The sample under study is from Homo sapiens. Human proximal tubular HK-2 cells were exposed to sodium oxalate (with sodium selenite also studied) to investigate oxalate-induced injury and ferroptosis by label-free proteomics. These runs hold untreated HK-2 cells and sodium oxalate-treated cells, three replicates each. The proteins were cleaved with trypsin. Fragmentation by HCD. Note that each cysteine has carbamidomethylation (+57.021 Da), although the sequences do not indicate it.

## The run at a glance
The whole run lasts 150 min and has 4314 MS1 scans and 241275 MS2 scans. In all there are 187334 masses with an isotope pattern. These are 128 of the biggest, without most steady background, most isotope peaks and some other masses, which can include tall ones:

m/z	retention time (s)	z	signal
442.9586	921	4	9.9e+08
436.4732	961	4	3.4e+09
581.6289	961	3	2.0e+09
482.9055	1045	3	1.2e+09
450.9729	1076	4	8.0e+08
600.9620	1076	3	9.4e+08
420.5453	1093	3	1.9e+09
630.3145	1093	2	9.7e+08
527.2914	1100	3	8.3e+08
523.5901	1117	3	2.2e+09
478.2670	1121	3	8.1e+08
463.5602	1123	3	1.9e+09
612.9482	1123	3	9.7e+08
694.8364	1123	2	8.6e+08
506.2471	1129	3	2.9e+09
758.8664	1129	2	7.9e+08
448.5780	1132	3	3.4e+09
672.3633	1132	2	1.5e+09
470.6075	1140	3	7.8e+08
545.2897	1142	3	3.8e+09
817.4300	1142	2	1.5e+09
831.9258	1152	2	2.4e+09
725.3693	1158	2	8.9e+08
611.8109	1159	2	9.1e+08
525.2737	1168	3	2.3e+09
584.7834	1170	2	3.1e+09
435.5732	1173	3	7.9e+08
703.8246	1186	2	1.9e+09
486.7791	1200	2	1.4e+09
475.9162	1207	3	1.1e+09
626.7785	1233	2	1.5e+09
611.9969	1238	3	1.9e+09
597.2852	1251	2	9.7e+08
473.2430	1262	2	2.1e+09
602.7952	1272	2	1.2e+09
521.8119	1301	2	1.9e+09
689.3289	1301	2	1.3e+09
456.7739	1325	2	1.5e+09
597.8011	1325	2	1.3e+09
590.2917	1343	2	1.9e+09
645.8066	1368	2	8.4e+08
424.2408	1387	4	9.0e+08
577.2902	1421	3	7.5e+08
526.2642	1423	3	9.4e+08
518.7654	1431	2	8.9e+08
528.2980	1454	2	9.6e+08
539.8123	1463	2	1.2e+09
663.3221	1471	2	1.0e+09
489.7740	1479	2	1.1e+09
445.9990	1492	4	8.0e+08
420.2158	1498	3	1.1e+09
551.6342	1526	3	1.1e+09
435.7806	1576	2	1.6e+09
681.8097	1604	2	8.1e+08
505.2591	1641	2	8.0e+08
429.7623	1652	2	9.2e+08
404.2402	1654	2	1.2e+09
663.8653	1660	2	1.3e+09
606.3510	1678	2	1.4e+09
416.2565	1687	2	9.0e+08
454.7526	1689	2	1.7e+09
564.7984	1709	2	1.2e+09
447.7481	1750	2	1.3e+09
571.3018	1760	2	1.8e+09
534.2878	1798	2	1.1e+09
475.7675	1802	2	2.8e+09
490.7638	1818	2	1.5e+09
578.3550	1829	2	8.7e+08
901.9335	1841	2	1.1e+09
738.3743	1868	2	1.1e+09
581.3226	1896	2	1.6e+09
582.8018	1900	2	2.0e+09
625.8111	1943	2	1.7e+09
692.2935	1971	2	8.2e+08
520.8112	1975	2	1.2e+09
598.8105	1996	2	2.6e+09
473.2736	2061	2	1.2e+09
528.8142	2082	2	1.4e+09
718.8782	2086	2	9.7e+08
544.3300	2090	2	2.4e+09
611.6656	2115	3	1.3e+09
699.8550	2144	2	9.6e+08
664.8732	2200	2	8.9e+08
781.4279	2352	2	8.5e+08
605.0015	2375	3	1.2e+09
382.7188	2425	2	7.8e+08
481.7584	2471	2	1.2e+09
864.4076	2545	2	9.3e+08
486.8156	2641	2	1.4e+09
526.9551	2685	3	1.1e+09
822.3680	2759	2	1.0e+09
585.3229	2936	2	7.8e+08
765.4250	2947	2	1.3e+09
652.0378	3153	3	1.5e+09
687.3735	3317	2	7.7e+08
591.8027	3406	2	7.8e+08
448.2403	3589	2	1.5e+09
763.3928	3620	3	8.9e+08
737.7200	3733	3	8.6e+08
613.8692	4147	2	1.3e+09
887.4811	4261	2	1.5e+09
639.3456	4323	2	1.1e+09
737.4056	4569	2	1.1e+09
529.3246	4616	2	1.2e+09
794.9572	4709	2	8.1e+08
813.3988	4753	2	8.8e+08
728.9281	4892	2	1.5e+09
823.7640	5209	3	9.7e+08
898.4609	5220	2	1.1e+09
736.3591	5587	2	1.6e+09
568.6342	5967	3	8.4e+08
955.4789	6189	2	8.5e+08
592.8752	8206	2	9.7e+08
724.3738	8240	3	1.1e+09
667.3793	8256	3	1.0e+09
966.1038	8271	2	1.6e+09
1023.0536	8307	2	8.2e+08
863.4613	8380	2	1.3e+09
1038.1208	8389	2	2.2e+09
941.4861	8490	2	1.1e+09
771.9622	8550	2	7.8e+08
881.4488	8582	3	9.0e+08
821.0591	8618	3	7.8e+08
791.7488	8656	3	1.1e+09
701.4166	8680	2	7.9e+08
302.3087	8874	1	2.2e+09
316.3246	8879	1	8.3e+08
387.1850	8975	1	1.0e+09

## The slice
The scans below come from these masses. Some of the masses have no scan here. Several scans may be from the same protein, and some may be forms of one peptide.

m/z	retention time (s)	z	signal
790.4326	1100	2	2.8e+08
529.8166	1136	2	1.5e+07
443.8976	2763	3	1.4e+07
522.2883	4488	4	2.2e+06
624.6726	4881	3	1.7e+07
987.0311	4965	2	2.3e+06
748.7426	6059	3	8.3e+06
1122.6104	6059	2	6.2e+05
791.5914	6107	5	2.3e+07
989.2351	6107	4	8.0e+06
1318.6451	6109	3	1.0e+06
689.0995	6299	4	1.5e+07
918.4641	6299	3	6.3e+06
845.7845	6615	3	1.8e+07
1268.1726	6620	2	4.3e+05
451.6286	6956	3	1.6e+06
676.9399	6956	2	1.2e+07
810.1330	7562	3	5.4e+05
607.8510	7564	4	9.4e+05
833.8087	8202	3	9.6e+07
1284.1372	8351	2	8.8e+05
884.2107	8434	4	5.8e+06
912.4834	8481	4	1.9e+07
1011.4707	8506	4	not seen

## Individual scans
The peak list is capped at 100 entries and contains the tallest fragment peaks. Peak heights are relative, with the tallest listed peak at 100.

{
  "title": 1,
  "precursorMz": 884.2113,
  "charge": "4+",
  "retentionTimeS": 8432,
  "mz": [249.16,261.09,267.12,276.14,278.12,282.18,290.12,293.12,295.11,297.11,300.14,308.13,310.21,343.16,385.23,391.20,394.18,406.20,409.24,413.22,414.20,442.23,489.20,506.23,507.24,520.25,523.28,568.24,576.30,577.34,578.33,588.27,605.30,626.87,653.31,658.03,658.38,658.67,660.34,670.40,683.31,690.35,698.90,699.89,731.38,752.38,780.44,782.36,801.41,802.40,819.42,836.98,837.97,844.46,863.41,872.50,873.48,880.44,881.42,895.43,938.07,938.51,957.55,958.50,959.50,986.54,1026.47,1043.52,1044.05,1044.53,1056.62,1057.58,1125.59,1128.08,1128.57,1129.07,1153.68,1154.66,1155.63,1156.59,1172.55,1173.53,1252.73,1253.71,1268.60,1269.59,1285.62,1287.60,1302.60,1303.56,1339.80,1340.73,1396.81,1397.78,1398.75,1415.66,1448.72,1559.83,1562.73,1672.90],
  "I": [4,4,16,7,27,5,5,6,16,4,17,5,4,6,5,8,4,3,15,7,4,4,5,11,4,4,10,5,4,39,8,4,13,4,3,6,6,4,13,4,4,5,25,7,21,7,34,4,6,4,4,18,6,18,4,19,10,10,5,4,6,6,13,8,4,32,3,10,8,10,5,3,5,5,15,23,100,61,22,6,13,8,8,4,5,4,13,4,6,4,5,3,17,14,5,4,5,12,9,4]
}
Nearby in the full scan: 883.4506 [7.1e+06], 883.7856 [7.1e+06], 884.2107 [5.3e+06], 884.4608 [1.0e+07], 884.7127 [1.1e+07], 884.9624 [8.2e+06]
Sequence: YNLDVFQYELYNPMALYGSVPVLLAHNPHR - confident, 99%
Peak labels: 261.09 = b2-NH3; 276.14 = internal-FQ; 278.12 = b2; 290.12 = internal-YGS-H2O; 293.12 = internal-YE; 300.14 = internal-PMA; 308.13 = internal-YGS; 310.21 = internal-PVL; 385.23 = y10+++; 391.20 = b3; 406.20 = internal-YEL; 409.24 = y3; 413.22 = internal-PMAL; 442.23 = internal-NLDV; 489.20 = b4-NH3; 506.23 = b4; 523.28 = y4; 576.30 = internal-PMALY; 577.34 = y10++; 588.27 = b5-NH3; 605.30 = b5; 626.87 = y11++; 658.03 = y18+++; 660.34 = y5; 670.40 = y12++; 698.90 = y13++; 731.38 = y6; 780.44 = y14++; 836.98 = y15++; 844.46 = y7; 863.41 = b7-NH3; 872.50 = y16++; 880.44 = b7; 957.55 = y8; 986.54 = y18++; 1026.47 = b8-NH3; 1056.62 = y9; 1153.68 = y10; 1172.55 = b9; 1252.73 = y11; 1268.60 = b10-NH3; 1285.62 = b10; 1396.81 = y13; 1562.73 = b12

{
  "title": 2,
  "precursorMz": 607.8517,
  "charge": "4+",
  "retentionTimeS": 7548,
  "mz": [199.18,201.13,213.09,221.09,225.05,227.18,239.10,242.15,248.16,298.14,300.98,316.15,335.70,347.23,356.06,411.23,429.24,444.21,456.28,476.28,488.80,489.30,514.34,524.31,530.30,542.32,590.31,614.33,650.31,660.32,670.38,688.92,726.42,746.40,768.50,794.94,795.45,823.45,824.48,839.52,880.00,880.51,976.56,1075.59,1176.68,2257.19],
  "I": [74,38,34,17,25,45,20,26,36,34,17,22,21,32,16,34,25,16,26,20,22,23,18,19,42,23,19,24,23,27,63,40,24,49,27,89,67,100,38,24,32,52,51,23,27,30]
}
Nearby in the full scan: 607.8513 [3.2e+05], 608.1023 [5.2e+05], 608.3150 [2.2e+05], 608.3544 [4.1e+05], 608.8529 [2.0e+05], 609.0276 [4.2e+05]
Sequence: LLDSLQLGPDSLTVHLIHEVTK - confident, 99%
Peak labels: 199.18 = a2; 213.09 = internal-PD; 227.18 = b2; 242.15 = internal-LQ; 248.16 = y2; 347.23 = y3; 411.23 = b4-H2O; 429.24 = b4; 444.21 = internal-DSLQ; 476.28 = y4; 488.80 = y8++; 489.30 = y8++ isotope; 524.31 = b5-H2O; 530.30 = y14+++; 542.32 = b5; 670.38 = b6; 688.92 = y12++; 726.42 = y6; 746.40 = y13++; 794.94 = y14++; 823.45 = y15++; 839.52 = y7; 880.00 = y16++; 976.56 = y8; 1176.68 = y10

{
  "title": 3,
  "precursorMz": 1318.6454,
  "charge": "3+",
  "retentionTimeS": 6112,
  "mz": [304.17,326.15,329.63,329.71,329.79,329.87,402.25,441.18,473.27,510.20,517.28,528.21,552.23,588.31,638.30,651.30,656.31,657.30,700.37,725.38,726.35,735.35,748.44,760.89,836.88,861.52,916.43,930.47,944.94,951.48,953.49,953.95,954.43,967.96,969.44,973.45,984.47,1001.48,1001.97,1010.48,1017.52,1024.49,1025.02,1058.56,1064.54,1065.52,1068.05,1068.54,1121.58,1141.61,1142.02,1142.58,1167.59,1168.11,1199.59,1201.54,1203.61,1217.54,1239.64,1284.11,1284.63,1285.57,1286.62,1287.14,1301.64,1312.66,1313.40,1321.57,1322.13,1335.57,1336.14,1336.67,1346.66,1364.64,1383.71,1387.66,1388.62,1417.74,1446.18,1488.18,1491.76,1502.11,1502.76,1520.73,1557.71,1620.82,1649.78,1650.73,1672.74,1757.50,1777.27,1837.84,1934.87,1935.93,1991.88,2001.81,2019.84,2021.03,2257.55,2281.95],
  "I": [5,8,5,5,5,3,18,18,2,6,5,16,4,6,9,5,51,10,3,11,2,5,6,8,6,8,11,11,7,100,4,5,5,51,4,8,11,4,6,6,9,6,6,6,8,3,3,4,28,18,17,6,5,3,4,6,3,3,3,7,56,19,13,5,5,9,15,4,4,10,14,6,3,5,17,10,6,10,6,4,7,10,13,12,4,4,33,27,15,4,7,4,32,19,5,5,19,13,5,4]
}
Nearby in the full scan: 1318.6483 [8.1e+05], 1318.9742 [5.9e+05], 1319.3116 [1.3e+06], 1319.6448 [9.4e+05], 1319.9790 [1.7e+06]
Sequence: THSDSKPYGPMSVGLDFSLPGMEHVYGIPEHADNLR - confident, 99%
Peak labels: 326.15 = b3; 402.25 = y3; 441.18 = b4; 510.20 = b5-H2O; 517.28 = y4; 528.21 = b5; 552.23 = internal-PGMEH; 588.31 = y5; 638.30 = b6-H2O; 656.31 = b6; 735.35 = b7-H2O; 760.89 = y13++; 836.88 = b16++; 916.43 = b8; 944.94 = b18-H2O++; 951.48 = y8; 953.95 = b18++; 967.96 = y17++; 973.45 = b9; 1001.48 = b19-H2O++; 1001.97 = b19-NH3++; 1010.48 = b19++; 1024.49 = y18++; 1064.54 = y9; 1121.58 = y10; 1201.54 = b11; 1217.54 = b23++; 1284.11 = y23++; 1284.63 = y11; 1383.71 = y12; 1502.76 = y13-H2O; 1520.73 = y13; 1557.71 = b15; 1649.78 = y14; 1672.74 = b16; 1837.84 = y16

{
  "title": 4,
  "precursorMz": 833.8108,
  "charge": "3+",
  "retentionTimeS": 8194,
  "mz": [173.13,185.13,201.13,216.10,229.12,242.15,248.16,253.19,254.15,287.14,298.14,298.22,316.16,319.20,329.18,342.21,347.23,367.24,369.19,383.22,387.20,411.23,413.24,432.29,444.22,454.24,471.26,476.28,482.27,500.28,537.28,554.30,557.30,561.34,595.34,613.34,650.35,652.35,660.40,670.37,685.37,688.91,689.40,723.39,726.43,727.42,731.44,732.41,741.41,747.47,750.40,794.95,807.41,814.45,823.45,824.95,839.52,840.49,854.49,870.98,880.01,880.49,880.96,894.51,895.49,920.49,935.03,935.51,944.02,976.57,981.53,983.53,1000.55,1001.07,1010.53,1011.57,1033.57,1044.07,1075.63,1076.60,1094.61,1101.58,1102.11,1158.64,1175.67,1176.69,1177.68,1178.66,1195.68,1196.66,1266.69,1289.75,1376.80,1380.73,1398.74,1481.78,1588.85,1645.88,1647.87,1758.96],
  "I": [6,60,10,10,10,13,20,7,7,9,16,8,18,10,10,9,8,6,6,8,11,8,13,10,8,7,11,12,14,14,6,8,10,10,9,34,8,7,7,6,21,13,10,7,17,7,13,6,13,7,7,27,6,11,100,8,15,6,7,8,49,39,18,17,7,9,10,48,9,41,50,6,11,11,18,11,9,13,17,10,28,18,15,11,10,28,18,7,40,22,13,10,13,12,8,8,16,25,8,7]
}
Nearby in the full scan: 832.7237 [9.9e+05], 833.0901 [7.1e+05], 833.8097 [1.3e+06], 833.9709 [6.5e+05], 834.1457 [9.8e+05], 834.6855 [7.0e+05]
Against scan 2, this peptide measures about 71.03 Da heavier. Recurring here: that scan's y3, y4, y6, y8, y10, y12++, y14++ and y15++. Shifted by that mass: scan 2's b2 to 298.22 (b3 here), b4 to 500.28 (b5 here), b5 to 613.34 (b6 here), b6 to 741.41 (b7 here).
Sequence: ALLDSLQLGPDSLTVHLIHEVTK - confident, 99%
Peak labels: 173.13 = internal-SL-CO; 185.13 = b2; 201.13 = internal-SL; 248.16 = y2; 298.22 = b3; 329.18 = internal-SLQ; 342.21 = internal-LLD; 347.23 = y3; 413.24 = b4; 476.28 = y4; 482.27 = b5-H2O; 500.28 = b5; 595.34 = b6-H2O; 613.34 = b6; 688.91 = y12++; 723.39 = b7-H2O; 726.43 = y6; 741.41 = b7; 794.95 = y14++; 814.45 = y15-H2O++; 823.45 = y15++; 854.49 = b8; 870.98 = y16-H2O++; 894.51 = b9-NH3; 935.03 = b18-H2O++; 935.51 = b18-NH3++; 944.02 = b18++; 976.57 = y8; 1000.55 = y18++; 1044.07 = y19++; 1075.63 = y9; 1101.58 = y20++; 1176.69 = y10; 1289.75 = y11; 1376.80 = y12; 1588.85 = y14; 1645.88 = y15; 1758.96 = y16

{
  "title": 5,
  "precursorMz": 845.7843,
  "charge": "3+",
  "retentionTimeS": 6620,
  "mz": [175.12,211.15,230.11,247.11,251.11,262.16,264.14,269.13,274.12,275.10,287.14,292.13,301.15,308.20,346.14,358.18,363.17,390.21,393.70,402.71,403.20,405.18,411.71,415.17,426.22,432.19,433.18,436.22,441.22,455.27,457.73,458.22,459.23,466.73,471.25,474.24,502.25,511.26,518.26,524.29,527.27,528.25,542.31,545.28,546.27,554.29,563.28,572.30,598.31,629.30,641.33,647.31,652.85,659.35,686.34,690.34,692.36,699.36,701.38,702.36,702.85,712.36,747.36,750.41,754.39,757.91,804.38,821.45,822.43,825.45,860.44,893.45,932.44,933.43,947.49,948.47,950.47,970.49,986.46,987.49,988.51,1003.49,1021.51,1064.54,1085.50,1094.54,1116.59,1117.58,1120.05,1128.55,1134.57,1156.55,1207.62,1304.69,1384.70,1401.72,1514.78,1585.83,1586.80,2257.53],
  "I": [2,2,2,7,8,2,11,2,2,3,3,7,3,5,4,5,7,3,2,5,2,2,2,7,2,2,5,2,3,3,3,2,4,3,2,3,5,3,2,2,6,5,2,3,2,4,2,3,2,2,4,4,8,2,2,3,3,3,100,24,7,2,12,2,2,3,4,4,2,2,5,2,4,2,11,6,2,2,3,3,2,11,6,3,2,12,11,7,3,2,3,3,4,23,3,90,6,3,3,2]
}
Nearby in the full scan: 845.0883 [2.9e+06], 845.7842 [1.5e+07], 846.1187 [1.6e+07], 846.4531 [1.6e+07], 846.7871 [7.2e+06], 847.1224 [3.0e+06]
Sequence: QYASLTGTQALPPLFSLGYHQSR - confident, 99%
Peak labels: 175.12 = y1; 211.15 = internal-LP; 230.11 = internal-TQ; 262.16 = y2; 264.14 = y4++; 269.13 = internal-GTQ-H2O; 274.12 = b2-H2O; 275.10 = b2-NH3; 287.14 = internal-GTQ; 292.13 = b2; 301.15 = internal-TQA; 308.20 = internal-LPP; 346.14 = b3-NH3; 363.17 = b3; 390.21 = y3; 432.19 = b4-H2O; 433.18 = b4-NH3; 474.24 = y8++; 527.27 = y4; 542.31 = internal-PPLFS; 545.28 = b5-H2O; 546.27 = b5-NH3; 563.28 = b5; 647.31 = b6-NH3; 652.85 = y11++; 690.34 = y5; 692.36 = y12-H2O++; 701.38 = y12++; 747.36 = y6; 757.91 = y13++; 804.38 = b8-H2O; 860.44 = y7; 932.44 = b9-H2O; 933.43 = b9-NH3; 947.49 = y8; 950.47 = b9; 1003.49 = b10-H2O; 1021.51 = b10; 1064.54 = b20-H2O++; 1094.54 = y9; 1116.59 = b11-H2O; 1117.58 = b11-NH3; 1134.57 = b11; 1207.62 = y10; 1304.69 = y11; 1384.70 = y12-NH3; 1401.72 = y12; 1585.83 = y14

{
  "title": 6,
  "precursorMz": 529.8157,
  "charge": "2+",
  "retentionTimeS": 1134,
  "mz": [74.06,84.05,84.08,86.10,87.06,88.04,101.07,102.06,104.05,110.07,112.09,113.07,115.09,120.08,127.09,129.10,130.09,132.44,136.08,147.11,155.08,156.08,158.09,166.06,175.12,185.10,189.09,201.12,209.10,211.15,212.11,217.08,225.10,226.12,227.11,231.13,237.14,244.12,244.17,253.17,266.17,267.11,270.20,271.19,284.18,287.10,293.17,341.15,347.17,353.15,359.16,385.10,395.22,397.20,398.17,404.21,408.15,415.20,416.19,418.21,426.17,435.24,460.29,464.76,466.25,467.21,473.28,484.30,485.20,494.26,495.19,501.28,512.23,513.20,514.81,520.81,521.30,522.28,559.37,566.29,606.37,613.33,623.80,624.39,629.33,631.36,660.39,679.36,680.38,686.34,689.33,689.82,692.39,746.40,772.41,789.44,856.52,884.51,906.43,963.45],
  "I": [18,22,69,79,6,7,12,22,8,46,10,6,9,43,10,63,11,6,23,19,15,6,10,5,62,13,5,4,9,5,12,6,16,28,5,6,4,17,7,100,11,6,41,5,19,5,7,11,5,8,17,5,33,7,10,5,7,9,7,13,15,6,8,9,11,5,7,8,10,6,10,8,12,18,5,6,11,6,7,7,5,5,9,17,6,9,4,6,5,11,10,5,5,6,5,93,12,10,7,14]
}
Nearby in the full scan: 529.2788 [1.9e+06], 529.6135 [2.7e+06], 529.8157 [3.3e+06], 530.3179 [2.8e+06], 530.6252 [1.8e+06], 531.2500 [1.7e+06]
Sequence: unassigned

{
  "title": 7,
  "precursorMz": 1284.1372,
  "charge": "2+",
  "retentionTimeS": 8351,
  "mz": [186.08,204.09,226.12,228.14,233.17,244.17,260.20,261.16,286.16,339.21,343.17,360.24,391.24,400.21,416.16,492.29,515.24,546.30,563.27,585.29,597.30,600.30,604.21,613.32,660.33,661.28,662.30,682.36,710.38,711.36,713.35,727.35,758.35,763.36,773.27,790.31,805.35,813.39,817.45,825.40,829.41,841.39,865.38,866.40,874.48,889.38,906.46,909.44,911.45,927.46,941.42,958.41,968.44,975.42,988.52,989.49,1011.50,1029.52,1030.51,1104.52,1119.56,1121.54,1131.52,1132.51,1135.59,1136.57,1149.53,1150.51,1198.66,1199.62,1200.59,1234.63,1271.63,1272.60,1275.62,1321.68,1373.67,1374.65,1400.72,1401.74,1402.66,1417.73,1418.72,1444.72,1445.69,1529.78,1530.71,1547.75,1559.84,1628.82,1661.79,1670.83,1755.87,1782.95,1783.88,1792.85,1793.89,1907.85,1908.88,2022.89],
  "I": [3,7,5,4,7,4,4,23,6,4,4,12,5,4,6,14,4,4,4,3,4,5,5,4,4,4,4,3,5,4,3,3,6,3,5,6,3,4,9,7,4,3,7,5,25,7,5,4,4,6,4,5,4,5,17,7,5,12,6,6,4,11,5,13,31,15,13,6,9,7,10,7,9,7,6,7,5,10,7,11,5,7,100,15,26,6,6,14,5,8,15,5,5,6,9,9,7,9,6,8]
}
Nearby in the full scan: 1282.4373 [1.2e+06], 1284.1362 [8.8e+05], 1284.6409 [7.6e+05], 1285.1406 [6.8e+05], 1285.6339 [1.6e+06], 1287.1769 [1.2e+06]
Sequence: LFVWNDMNEPSVFNGPEVTMLK - confident, 99%
Peak labels: 233.17 = a2; 260.20 = y2; 261.16 = b2; 286.16 = internal-VW; 391.24 = y3; 492.29 = y4; 546.30 = b4; 758.35 = b6-NH3; 817.45 = y7; 874.48 = y8; 889.38 = b7-NH3; 988.52 = y9; 1104.52 = y19++; 1135.59 = y10; 1234.63 = y11; 1275.62 = precursor-NH3++; 1321.68 = y12; 1400.72 = y13-H2O; 1418.72 = y13; 1529.78 = y14-H2O; 1547.75 = y14; 1661.79 = y15; 1792.85 = y16

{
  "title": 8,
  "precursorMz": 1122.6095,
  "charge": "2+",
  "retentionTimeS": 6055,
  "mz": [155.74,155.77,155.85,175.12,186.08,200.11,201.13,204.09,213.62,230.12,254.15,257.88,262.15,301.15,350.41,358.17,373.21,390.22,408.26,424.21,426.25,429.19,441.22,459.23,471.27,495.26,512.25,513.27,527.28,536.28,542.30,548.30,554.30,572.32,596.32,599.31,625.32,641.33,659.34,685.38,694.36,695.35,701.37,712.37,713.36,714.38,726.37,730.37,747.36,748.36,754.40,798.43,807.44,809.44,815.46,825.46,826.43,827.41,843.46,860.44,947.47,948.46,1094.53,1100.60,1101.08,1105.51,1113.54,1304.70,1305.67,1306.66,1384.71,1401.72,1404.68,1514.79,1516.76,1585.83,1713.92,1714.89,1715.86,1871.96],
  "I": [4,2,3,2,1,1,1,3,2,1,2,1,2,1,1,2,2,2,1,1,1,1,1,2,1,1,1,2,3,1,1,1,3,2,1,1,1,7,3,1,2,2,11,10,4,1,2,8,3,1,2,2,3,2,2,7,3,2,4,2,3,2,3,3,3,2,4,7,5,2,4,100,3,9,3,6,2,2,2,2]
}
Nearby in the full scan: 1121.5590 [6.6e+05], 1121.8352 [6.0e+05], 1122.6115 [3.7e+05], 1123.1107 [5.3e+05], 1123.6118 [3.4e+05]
Against scan 5, this peptide measures about 291.13 Da lighter. Recurring here: scan 5's y6, y7, y8, y9, y11, y12, y12++ and y14. Moved by the same mass: that scan's b9 to 659.34 (b7 here), b10 to 730.37 (b8 here), b11 to 843.46 (b9 here).
Sequence: ASLTGTQALPPLFSLGYHQSR - confident, 99%
Peak labels: 175.12 = y1; 230.12 = internal-TQ; 254.15 = b3-H2O; 262.15 = y2; 301.15 = internal-TQA; 358.17 = internal-GTQA; 373.21 = b4; 390.22 = y3; 513.27 = b6-H2O; 527.28 = y4; 542.30 = internal-PPLFS; 641.33 = b7-H2O; 659.34 = b7; 701.37 = y12++; 712.37 = b8-H2O; 713.36 = b8-NH3; 730.37 = b8; 747.36 = y6; 825.46 = b9-H2O; 826.43 = b9-NH3; 843.46 = b9; 860.44 = y7; 947.47 = y8; 1094.53 = y9; 1304.70 = y11; 1384.71 = y12-NH3; 1401.72 = y12; 1514.79 = y13; 1585.83 = y14; 1713.92 = y15; 1871.96 = y17

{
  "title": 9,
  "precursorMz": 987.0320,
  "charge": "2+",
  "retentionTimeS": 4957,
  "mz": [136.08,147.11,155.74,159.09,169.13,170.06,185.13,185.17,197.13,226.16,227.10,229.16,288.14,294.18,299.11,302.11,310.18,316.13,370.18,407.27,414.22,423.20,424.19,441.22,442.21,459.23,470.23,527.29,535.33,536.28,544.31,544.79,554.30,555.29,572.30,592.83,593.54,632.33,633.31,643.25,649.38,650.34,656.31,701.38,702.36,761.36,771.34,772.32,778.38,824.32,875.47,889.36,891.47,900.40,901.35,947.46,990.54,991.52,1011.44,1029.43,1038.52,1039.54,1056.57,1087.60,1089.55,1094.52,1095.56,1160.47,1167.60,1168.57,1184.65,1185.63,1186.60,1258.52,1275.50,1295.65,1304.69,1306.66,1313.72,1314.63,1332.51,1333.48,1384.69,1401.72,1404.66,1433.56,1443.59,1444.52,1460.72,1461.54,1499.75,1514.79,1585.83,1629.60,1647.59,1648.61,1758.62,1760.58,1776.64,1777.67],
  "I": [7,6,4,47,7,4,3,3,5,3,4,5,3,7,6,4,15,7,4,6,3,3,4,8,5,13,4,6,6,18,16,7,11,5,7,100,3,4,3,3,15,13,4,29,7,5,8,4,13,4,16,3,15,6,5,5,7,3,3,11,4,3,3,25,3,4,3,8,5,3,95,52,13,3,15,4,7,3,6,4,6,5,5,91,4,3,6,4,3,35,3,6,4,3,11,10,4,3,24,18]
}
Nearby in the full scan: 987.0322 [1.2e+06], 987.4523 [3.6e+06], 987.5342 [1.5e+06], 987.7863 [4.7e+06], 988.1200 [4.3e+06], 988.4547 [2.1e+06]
Sequence: unidentified

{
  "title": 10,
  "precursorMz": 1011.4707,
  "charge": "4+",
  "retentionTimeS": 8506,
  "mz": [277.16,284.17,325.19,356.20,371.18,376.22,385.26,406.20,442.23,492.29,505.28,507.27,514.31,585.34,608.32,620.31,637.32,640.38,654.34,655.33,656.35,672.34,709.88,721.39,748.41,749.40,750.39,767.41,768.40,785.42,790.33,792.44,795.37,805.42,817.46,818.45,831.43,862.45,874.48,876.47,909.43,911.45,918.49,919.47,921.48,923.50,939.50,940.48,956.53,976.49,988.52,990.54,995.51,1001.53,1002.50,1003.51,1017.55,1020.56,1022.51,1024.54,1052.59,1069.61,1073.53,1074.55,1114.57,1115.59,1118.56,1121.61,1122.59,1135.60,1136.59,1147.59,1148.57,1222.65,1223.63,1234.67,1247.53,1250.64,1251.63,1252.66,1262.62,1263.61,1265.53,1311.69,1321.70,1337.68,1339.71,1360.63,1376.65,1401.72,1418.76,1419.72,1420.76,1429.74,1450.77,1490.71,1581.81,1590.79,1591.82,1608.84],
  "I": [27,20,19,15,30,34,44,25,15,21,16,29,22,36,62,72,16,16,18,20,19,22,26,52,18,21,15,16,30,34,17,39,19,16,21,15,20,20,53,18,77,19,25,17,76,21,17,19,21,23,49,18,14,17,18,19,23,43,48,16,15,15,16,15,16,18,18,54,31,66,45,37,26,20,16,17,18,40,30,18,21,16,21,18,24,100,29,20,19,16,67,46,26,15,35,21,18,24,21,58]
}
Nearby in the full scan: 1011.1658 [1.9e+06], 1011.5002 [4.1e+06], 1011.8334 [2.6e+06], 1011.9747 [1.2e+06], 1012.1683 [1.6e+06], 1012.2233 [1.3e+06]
Relative to scan 7, the neutral mass is about 1475.59 Da heavier. The peaks in common include that scan's y4, y7, y8, y9, y10 and y12.
Sequence: MFSYDNYEGSAPNLFVWNDMNEPSVFNGPEVTMLK - tentative, 60%
Peak labels: 492.29 = y4; 709.88 = y13++; 817.46 = y7; 831.43 = y15++; 874.48 = y8; 988.52 = y9; 1118.56 = y10-NH3; 1135.60 = y10; 1234.67 = y11; 1321.70 = y12; 1401.72 = y13-NH3; 1418.76 = y13

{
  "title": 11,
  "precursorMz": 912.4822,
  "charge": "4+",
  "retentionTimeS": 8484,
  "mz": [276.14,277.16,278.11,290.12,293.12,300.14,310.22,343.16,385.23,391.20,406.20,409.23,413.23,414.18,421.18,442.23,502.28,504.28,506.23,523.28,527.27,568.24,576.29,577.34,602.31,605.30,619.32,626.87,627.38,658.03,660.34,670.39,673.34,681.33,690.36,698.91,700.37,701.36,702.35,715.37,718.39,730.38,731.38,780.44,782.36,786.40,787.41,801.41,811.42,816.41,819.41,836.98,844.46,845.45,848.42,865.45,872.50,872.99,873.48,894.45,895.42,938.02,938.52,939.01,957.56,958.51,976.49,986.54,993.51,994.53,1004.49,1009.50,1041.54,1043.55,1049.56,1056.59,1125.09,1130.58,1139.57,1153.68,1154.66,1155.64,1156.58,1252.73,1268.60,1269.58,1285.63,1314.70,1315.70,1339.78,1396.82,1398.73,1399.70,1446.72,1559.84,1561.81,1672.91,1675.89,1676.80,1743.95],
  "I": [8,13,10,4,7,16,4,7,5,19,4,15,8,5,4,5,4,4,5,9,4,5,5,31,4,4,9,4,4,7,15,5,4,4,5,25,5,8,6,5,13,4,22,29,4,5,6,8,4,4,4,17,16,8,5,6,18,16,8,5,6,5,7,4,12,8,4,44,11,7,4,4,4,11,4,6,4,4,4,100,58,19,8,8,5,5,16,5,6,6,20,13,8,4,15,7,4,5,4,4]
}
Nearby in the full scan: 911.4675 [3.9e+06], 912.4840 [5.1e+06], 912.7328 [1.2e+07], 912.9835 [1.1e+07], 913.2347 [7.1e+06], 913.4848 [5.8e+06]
Compared with scan 1, the neutral mass is about 113.08 Da heavier. The peaks in common include scan 1's y12++, y13, y13++, y14++, y15++, y16++, y18++ and y18+++. Shifted by that mass: scan 1's b2 to 391.20 (b3 here), b3 to 504.28 (b4 here), b4 to 619.32 (b5 here), b5 to 718.39 (b6 here), b7 to 993.51 (b8 here).
Sequence: LYNLDVFQYELYNPMALYGSVPVLLAHNPHR - confident, 99%
Peak labels: 276.14 = internal-FQ; 277.16 = b2; 293.12 = internal-YE; 300.14 = internal-PMA; 310.22 = internal-PVL; 385.23 = y10+++; 391.20 = b3; 406.20 = internal-YEL; 409.23 = y3; 413.23 = internal-PMAL; 414.18 = internal-NPMA; 504.28 = b4; 506.23 = internal-YNLD; 523.28 = y4; 568.24 = internal-FQYE; 576.29 = internal-PMALY; 577.34 = y10++; 619.32 = b5; 626.87 = y11++; 627.38 = y11++ isotope; 658.03 = y18+++; 660.34 = y5; 670.39 = y12++; 698.91 = y13++; 700.37 = b6-H2O; 701.36 = b6-NH3; 718.39 = b6; 731.38 = y6; 780.44 = y14++; 836.98 = y15++; 844.46 = y7; 848.42 = b7-NH3; 865.45 = b7; 872.50 = y16++; 938.02 = y17++; 938.52 = y17++ isotope; 957.56 = y8; 976.49 = b8-NH3; 986.54 = y18++; 993.51 = b8; 1043.55 = y19++; 1125.09 = y20++; 1139.57 = b9-NH3; 1153.68 = y10; 1156.58 = b9; 1252.73 = y11; 1268.60 = b10-NH3; 1285.63 = b10; 1339.78 = y12; 1396.82 = y13; 1398.73 = b11; 1559.84 = y14; 1743.95 = y16

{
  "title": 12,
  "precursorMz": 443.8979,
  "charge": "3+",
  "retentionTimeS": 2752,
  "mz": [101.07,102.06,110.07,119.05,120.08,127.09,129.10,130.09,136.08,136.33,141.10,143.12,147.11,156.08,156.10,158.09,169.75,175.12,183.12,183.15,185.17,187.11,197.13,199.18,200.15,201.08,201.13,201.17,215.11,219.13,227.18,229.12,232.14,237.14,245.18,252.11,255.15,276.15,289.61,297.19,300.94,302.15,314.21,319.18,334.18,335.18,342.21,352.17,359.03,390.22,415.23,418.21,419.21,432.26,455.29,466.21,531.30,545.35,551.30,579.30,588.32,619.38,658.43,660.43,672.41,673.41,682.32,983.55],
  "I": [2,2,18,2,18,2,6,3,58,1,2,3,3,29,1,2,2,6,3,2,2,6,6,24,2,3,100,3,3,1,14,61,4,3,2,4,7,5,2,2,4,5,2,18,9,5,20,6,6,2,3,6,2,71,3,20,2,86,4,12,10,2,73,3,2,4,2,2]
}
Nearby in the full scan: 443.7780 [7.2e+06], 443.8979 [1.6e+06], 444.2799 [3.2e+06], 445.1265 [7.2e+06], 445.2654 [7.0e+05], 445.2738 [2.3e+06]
Sequence: DVHNIYGLYVH - confident, 99%
Peak labels: 110.07 = imm(H); 136.08 = imm(Y); 156.08 = y1; 187.11 = a2; 215.11 = b2; 237.14 = y2-H2O; 255.15 = y2; 334.18 = internal-IYG; 352.17 = b3; 418.21 = y3; 466.21 = b4; 531.30 = y4; 551.30 = a5; 579.30 = b5; 588.32 = y5

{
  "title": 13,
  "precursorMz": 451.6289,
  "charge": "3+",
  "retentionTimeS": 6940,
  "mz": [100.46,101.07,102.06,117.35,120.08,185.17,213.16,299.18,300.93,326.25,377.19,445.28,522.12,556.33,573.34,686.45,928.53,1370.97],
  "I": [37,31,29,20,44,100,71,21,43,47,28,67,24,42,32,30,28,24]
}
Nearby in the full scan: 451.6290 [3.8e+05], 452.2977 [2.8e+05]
Sequence: VLLVLELQGLQK - fairly confident, 90%
Peak labels: 101.07 = imm(Q); 102.06 = imm(E); 185.17 = a2; 213.16 = b2; 299.18 = internal-LQG; 326.25 = b3; 445.28 = y4; 573.34 = y5

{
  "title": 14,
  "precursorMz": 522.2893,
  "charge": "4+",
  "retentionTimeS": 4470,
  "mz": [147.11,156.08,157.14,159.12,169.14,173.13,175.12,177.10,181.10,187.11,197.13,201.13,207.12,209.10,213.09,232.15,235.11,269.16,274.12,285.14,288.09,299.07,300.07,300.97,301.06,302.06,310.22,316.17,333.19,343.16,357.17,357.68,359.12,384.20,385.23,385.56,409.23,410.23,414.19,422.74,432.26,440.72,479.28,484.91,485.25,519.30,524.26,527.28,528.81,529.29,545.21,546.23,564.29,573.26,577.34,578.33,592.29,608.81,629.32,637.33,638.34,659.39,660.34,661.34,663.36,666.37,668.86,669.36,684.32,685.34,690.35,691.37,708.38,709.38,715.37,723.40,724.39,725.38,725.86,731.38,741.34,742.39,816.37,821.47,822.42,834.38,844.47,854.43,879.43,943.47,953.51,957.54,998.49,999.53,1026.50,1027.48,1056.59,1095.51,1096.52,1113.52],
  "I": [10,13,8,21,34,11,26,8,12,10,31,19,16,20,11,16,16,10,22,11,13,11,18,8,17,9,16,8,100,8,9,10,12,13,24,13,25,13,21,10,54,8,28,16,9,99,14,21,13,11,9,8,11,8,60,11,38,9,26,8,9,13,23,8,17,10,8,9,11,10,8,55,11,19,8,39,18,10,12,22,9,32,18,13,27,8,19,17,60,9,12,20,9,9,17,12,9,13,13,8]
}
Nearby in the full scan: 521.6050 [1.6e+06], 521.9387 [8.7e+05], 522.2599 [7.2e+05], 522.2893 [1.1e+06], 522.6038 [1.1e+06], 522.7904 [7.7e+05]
Compared with scan 1, this peptide measures about 1447.69 Da lighter. The peaks in common include that scan's y3, y5, y6, y7, y8, y10++ and y10+++.
Sequence: NPMALYGSVPVLLAHNPHR - confident, 99%
Peak labels: 175.12 = y1; 357.68 = y6-NH3++; 385.23 = y10+++; 409.23 = y3; 414.19 = b4; 479.28 = y8++; 527.28 = b5; 528.81 = y9++; 577.34 = y10++; 660.34 = y5; 731.38 = y6; 816.37 = b8-H2O; 834.38 = b8; 844.47 = y7; 957.54 = y8

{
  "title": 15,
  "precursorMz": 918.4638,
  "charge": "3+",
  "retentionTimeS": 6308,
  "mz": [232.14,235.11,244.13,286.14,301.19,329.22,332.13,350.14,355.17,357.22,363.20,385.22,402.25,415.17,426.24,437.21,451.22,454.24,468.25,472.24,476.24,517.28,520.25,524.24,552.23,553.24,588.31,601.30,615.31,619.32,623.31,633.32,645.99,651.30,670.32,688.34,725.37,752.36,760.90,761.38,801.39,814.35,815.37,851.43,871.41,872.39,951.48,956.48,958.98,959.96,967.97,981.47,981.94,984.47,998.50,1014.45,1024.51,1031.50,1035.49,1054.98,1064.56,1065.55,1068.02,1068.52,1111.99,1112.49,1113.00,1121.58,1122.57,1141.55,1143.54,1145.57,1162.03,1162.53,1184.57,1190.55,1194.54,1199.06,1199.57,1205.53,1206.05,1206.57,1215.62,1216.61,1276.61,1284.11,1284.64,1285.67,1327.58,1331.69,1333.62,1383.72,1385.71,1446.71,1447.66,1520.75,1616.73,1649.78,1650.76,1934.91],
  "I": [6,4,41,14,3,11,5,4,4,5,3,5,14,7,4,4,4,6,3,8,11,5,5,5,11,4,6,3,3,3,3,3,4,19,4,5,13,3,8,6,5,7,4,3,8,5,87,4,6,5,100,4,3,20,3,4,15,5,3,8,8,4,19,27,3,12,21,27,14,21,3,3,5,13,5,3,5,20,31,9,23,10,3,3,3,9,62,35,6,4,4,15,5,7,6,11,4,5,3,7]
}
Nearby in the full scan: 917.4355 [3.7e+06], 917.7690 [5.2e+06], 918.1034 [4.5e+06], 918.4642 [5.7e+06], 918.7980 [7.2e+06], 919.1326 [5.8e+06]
Relative to scan 3, the neutral mass is about 1200.54 Da lighter. Shared peaks include scan 3's y11, y12, y13, y13++, y14, y17++, y18++ and y23++.
Sequence: SVGLDFSLPGMEHVYGIPEHADNLR - confident, 99%
Peak labels: 244.13 = b3; 286.14 = y5-NH3++; 329.22 = a4; 357.22 = b4; 385.22 = y3-NH3; 402.25 = y3; 415.17 = internal-PGME; 454.24 = b5-H2O; 472.24 = b5; 476.24 = y8++; 517.28 = y4; 552.23 = internal-PGMEH; 588.31 = y5; 601.30 = b6-H2O; 619.32 = b6; 651.30 = internal-PGMEHV; 688.34 = b7-H2O; 725.37 = y6; 752.36 = y13-NH3++; 760.90 = y13++; 951.48 = y8; 958.98 = y17-H2O++; 967.97 = y17++; 1024.51 = y18++; 1064.56 = y9; 1068.02 = y19++; 1068.52 = y19++ isotope; 1121.58 = y10; 1141.55 = y20++; 1190.55 = y21-NH3++; 1199.06 = y21++; 1284.11 = y23++; 1284.64 = y11; 1383.72 = y12; 1520.75 = y13; 1649.78 = y14; 1934.91 = y17

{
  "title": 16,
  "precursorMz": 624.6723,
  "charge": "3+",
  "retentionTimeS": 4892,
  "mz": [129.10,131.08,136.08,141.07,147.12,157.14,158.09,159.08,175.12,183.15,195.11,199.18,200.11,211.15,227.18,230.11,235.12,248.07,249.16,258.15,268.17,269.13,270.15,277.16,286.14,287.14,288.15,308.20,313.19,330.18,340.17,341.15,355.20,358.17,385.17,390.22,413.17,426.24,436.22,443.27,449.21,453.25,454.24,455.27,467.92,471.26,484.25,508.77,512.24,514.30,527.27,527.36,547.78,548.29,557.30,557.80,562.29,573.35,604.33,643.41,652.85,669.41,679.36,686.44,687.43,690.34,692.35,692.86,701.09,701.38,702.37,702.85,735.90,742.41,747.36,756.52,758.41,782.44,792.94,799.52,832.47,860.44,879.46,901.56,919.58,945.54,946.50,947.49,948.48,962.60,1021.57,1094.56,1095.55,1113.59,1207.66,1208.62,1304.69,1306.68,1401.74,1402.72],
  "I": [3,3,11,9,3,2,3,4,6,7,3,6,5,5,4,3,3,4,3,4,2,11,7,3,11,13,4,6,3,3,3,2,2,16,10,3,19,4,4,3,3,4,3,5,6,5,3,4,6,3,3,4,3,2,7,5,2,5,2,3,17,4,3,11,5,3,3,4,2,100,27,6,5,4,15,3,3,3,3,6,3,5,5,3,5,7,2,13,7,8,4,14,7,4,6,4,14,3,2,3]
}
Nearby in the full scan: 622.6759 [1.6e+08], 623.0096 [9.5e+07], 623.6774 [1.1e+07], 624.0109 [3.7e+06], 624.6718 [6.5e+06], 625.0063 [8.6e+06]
Against scan 8, this peptide measures about 372.21 Da lighter. The peaks in common include that scan's y3, y4, y6, y7, y8, y11, y12 and y12++.
Sequence: GTQALPPLFSLGYHQSR - confident, 99%
Peak labels: 131.08 = a2; 136.08 = imm(Y); 141.07 = b2-H2O; 158.09 = y1-NH3; 159.08 = b2; 175.12 = y1; 183.15 = internal-LP-CO; 195.11 = internal-PP; 200.11 = internal-QA; 211.15 = internal-LP; 230.11 = internal-TQ; 258.15 = internal-SLG; 269.13 = b3-H2O; 287.14 = b3; 308.20 = internal-LPP; 313.19 = internal-QAL; 330.18 = a4; 340.17 = b4-H2O; 341.15 = b4-NH3; 358.17 = b4; 390.22 = y3; 443.27 = a5; 453.25 = b5-H2O; 455.27 = internal-PPLF; 471.26 = b5; 527.27 = y4; 547.78 = y9++; 604.33 = y10++; 652.85 = y11++; 690.34 = y5; 692.35 = y12-H2O++; 692.86 = y12-NH3++; 701.38 = y12++; 747.36 = y6; 860.44 = y7; 947.49 = y8; 1094.56 = y9; 1304.69 = y11; 1401.74 = y12

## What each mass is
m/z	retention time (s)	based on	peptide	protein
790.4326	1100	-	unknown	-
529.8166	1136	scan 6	unknown	-
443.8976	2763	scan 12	DVHNIYGLYVH	GANAB
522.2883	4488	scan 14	NPMALYGSVPVLLAHNPHR	GANAB
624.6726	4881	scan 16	GTQALPPLFSLGYHQSR	GANAB
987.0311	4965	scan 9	unknown	-
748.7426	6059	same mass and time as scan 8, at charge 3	ASLTGTQALPPLFSLGYHQSR	GANAB
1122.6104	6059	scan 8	ASLTGTQALPPLFSLGYHQSR	GANAB
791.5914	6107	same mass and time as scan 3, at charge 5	THSDSKPYGPMSVGLDFSLPGMEHVYGIPEHADNLR	GANAB
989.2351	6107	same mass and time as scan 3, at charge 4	THSDSKPYGPMSVGLDFSLPGMEHVYGIPEHADNLR	GANAB
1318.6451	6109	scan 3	THSDSKPYGPMSVGLDFSLPGMEHVYGIPEHADNLR	GANAB
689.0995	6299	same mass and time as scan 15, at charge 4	SVGLDFSLPGMEHVYGIPEHADNLR	GANAB
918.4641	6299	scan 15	SVGLDFSLPGMEHVYGIPEHADNLR	GANAB
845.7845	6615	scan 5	QYASLTGTQALPPLFSLGYHQSR	GANAB
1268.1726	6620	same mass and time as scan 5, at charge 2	QYASLTGTQALPPLFSLGYHQSR	GANAB
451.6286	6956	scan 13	VLLVLELQGLQK	GANAB
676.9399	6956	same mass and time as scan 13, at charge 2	VLLVLELQGLQK	GANAB
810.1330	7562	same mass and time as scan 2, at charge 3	LLDSLQLGPDSLTVHLIHEVTK	GANAB
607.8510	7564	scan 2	LLDSLQLGPDSLTVHLIHEVTK	GANAB
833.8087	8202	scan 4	ALLDSLQLGPDSLTVHLIHEVTK	GANAB
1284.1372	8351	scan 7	LFVWNDMNEPSVFNGPEVTMLK	GANAB
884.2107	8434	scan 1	YNLDVFQYELYNPMALYGSVPVLLAHNPHR	GANAB
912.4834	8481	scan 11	LYNLDVFQYELYNPMALYGSVPVLLAHNPHR	GANAB
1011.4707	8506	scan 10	MFSYDNYEGSAPNLFVWNDMNEPSVFNGPEVTMLK (uncertain)	GANAB, if the peptide is right

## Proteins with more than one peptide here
- Scans 1, 2, 3, 4, 5, 7, 8, 11, 12, 13, 14, 15 and 16: 13 peptides of Neutral alpha-glucosidase AB (GANAB, Q14697). These scans cover residues 62-96, 232-267, 279-309, 378-400, 537-558 and 570-580 of its 944 residues. Scan 10 may belong here too.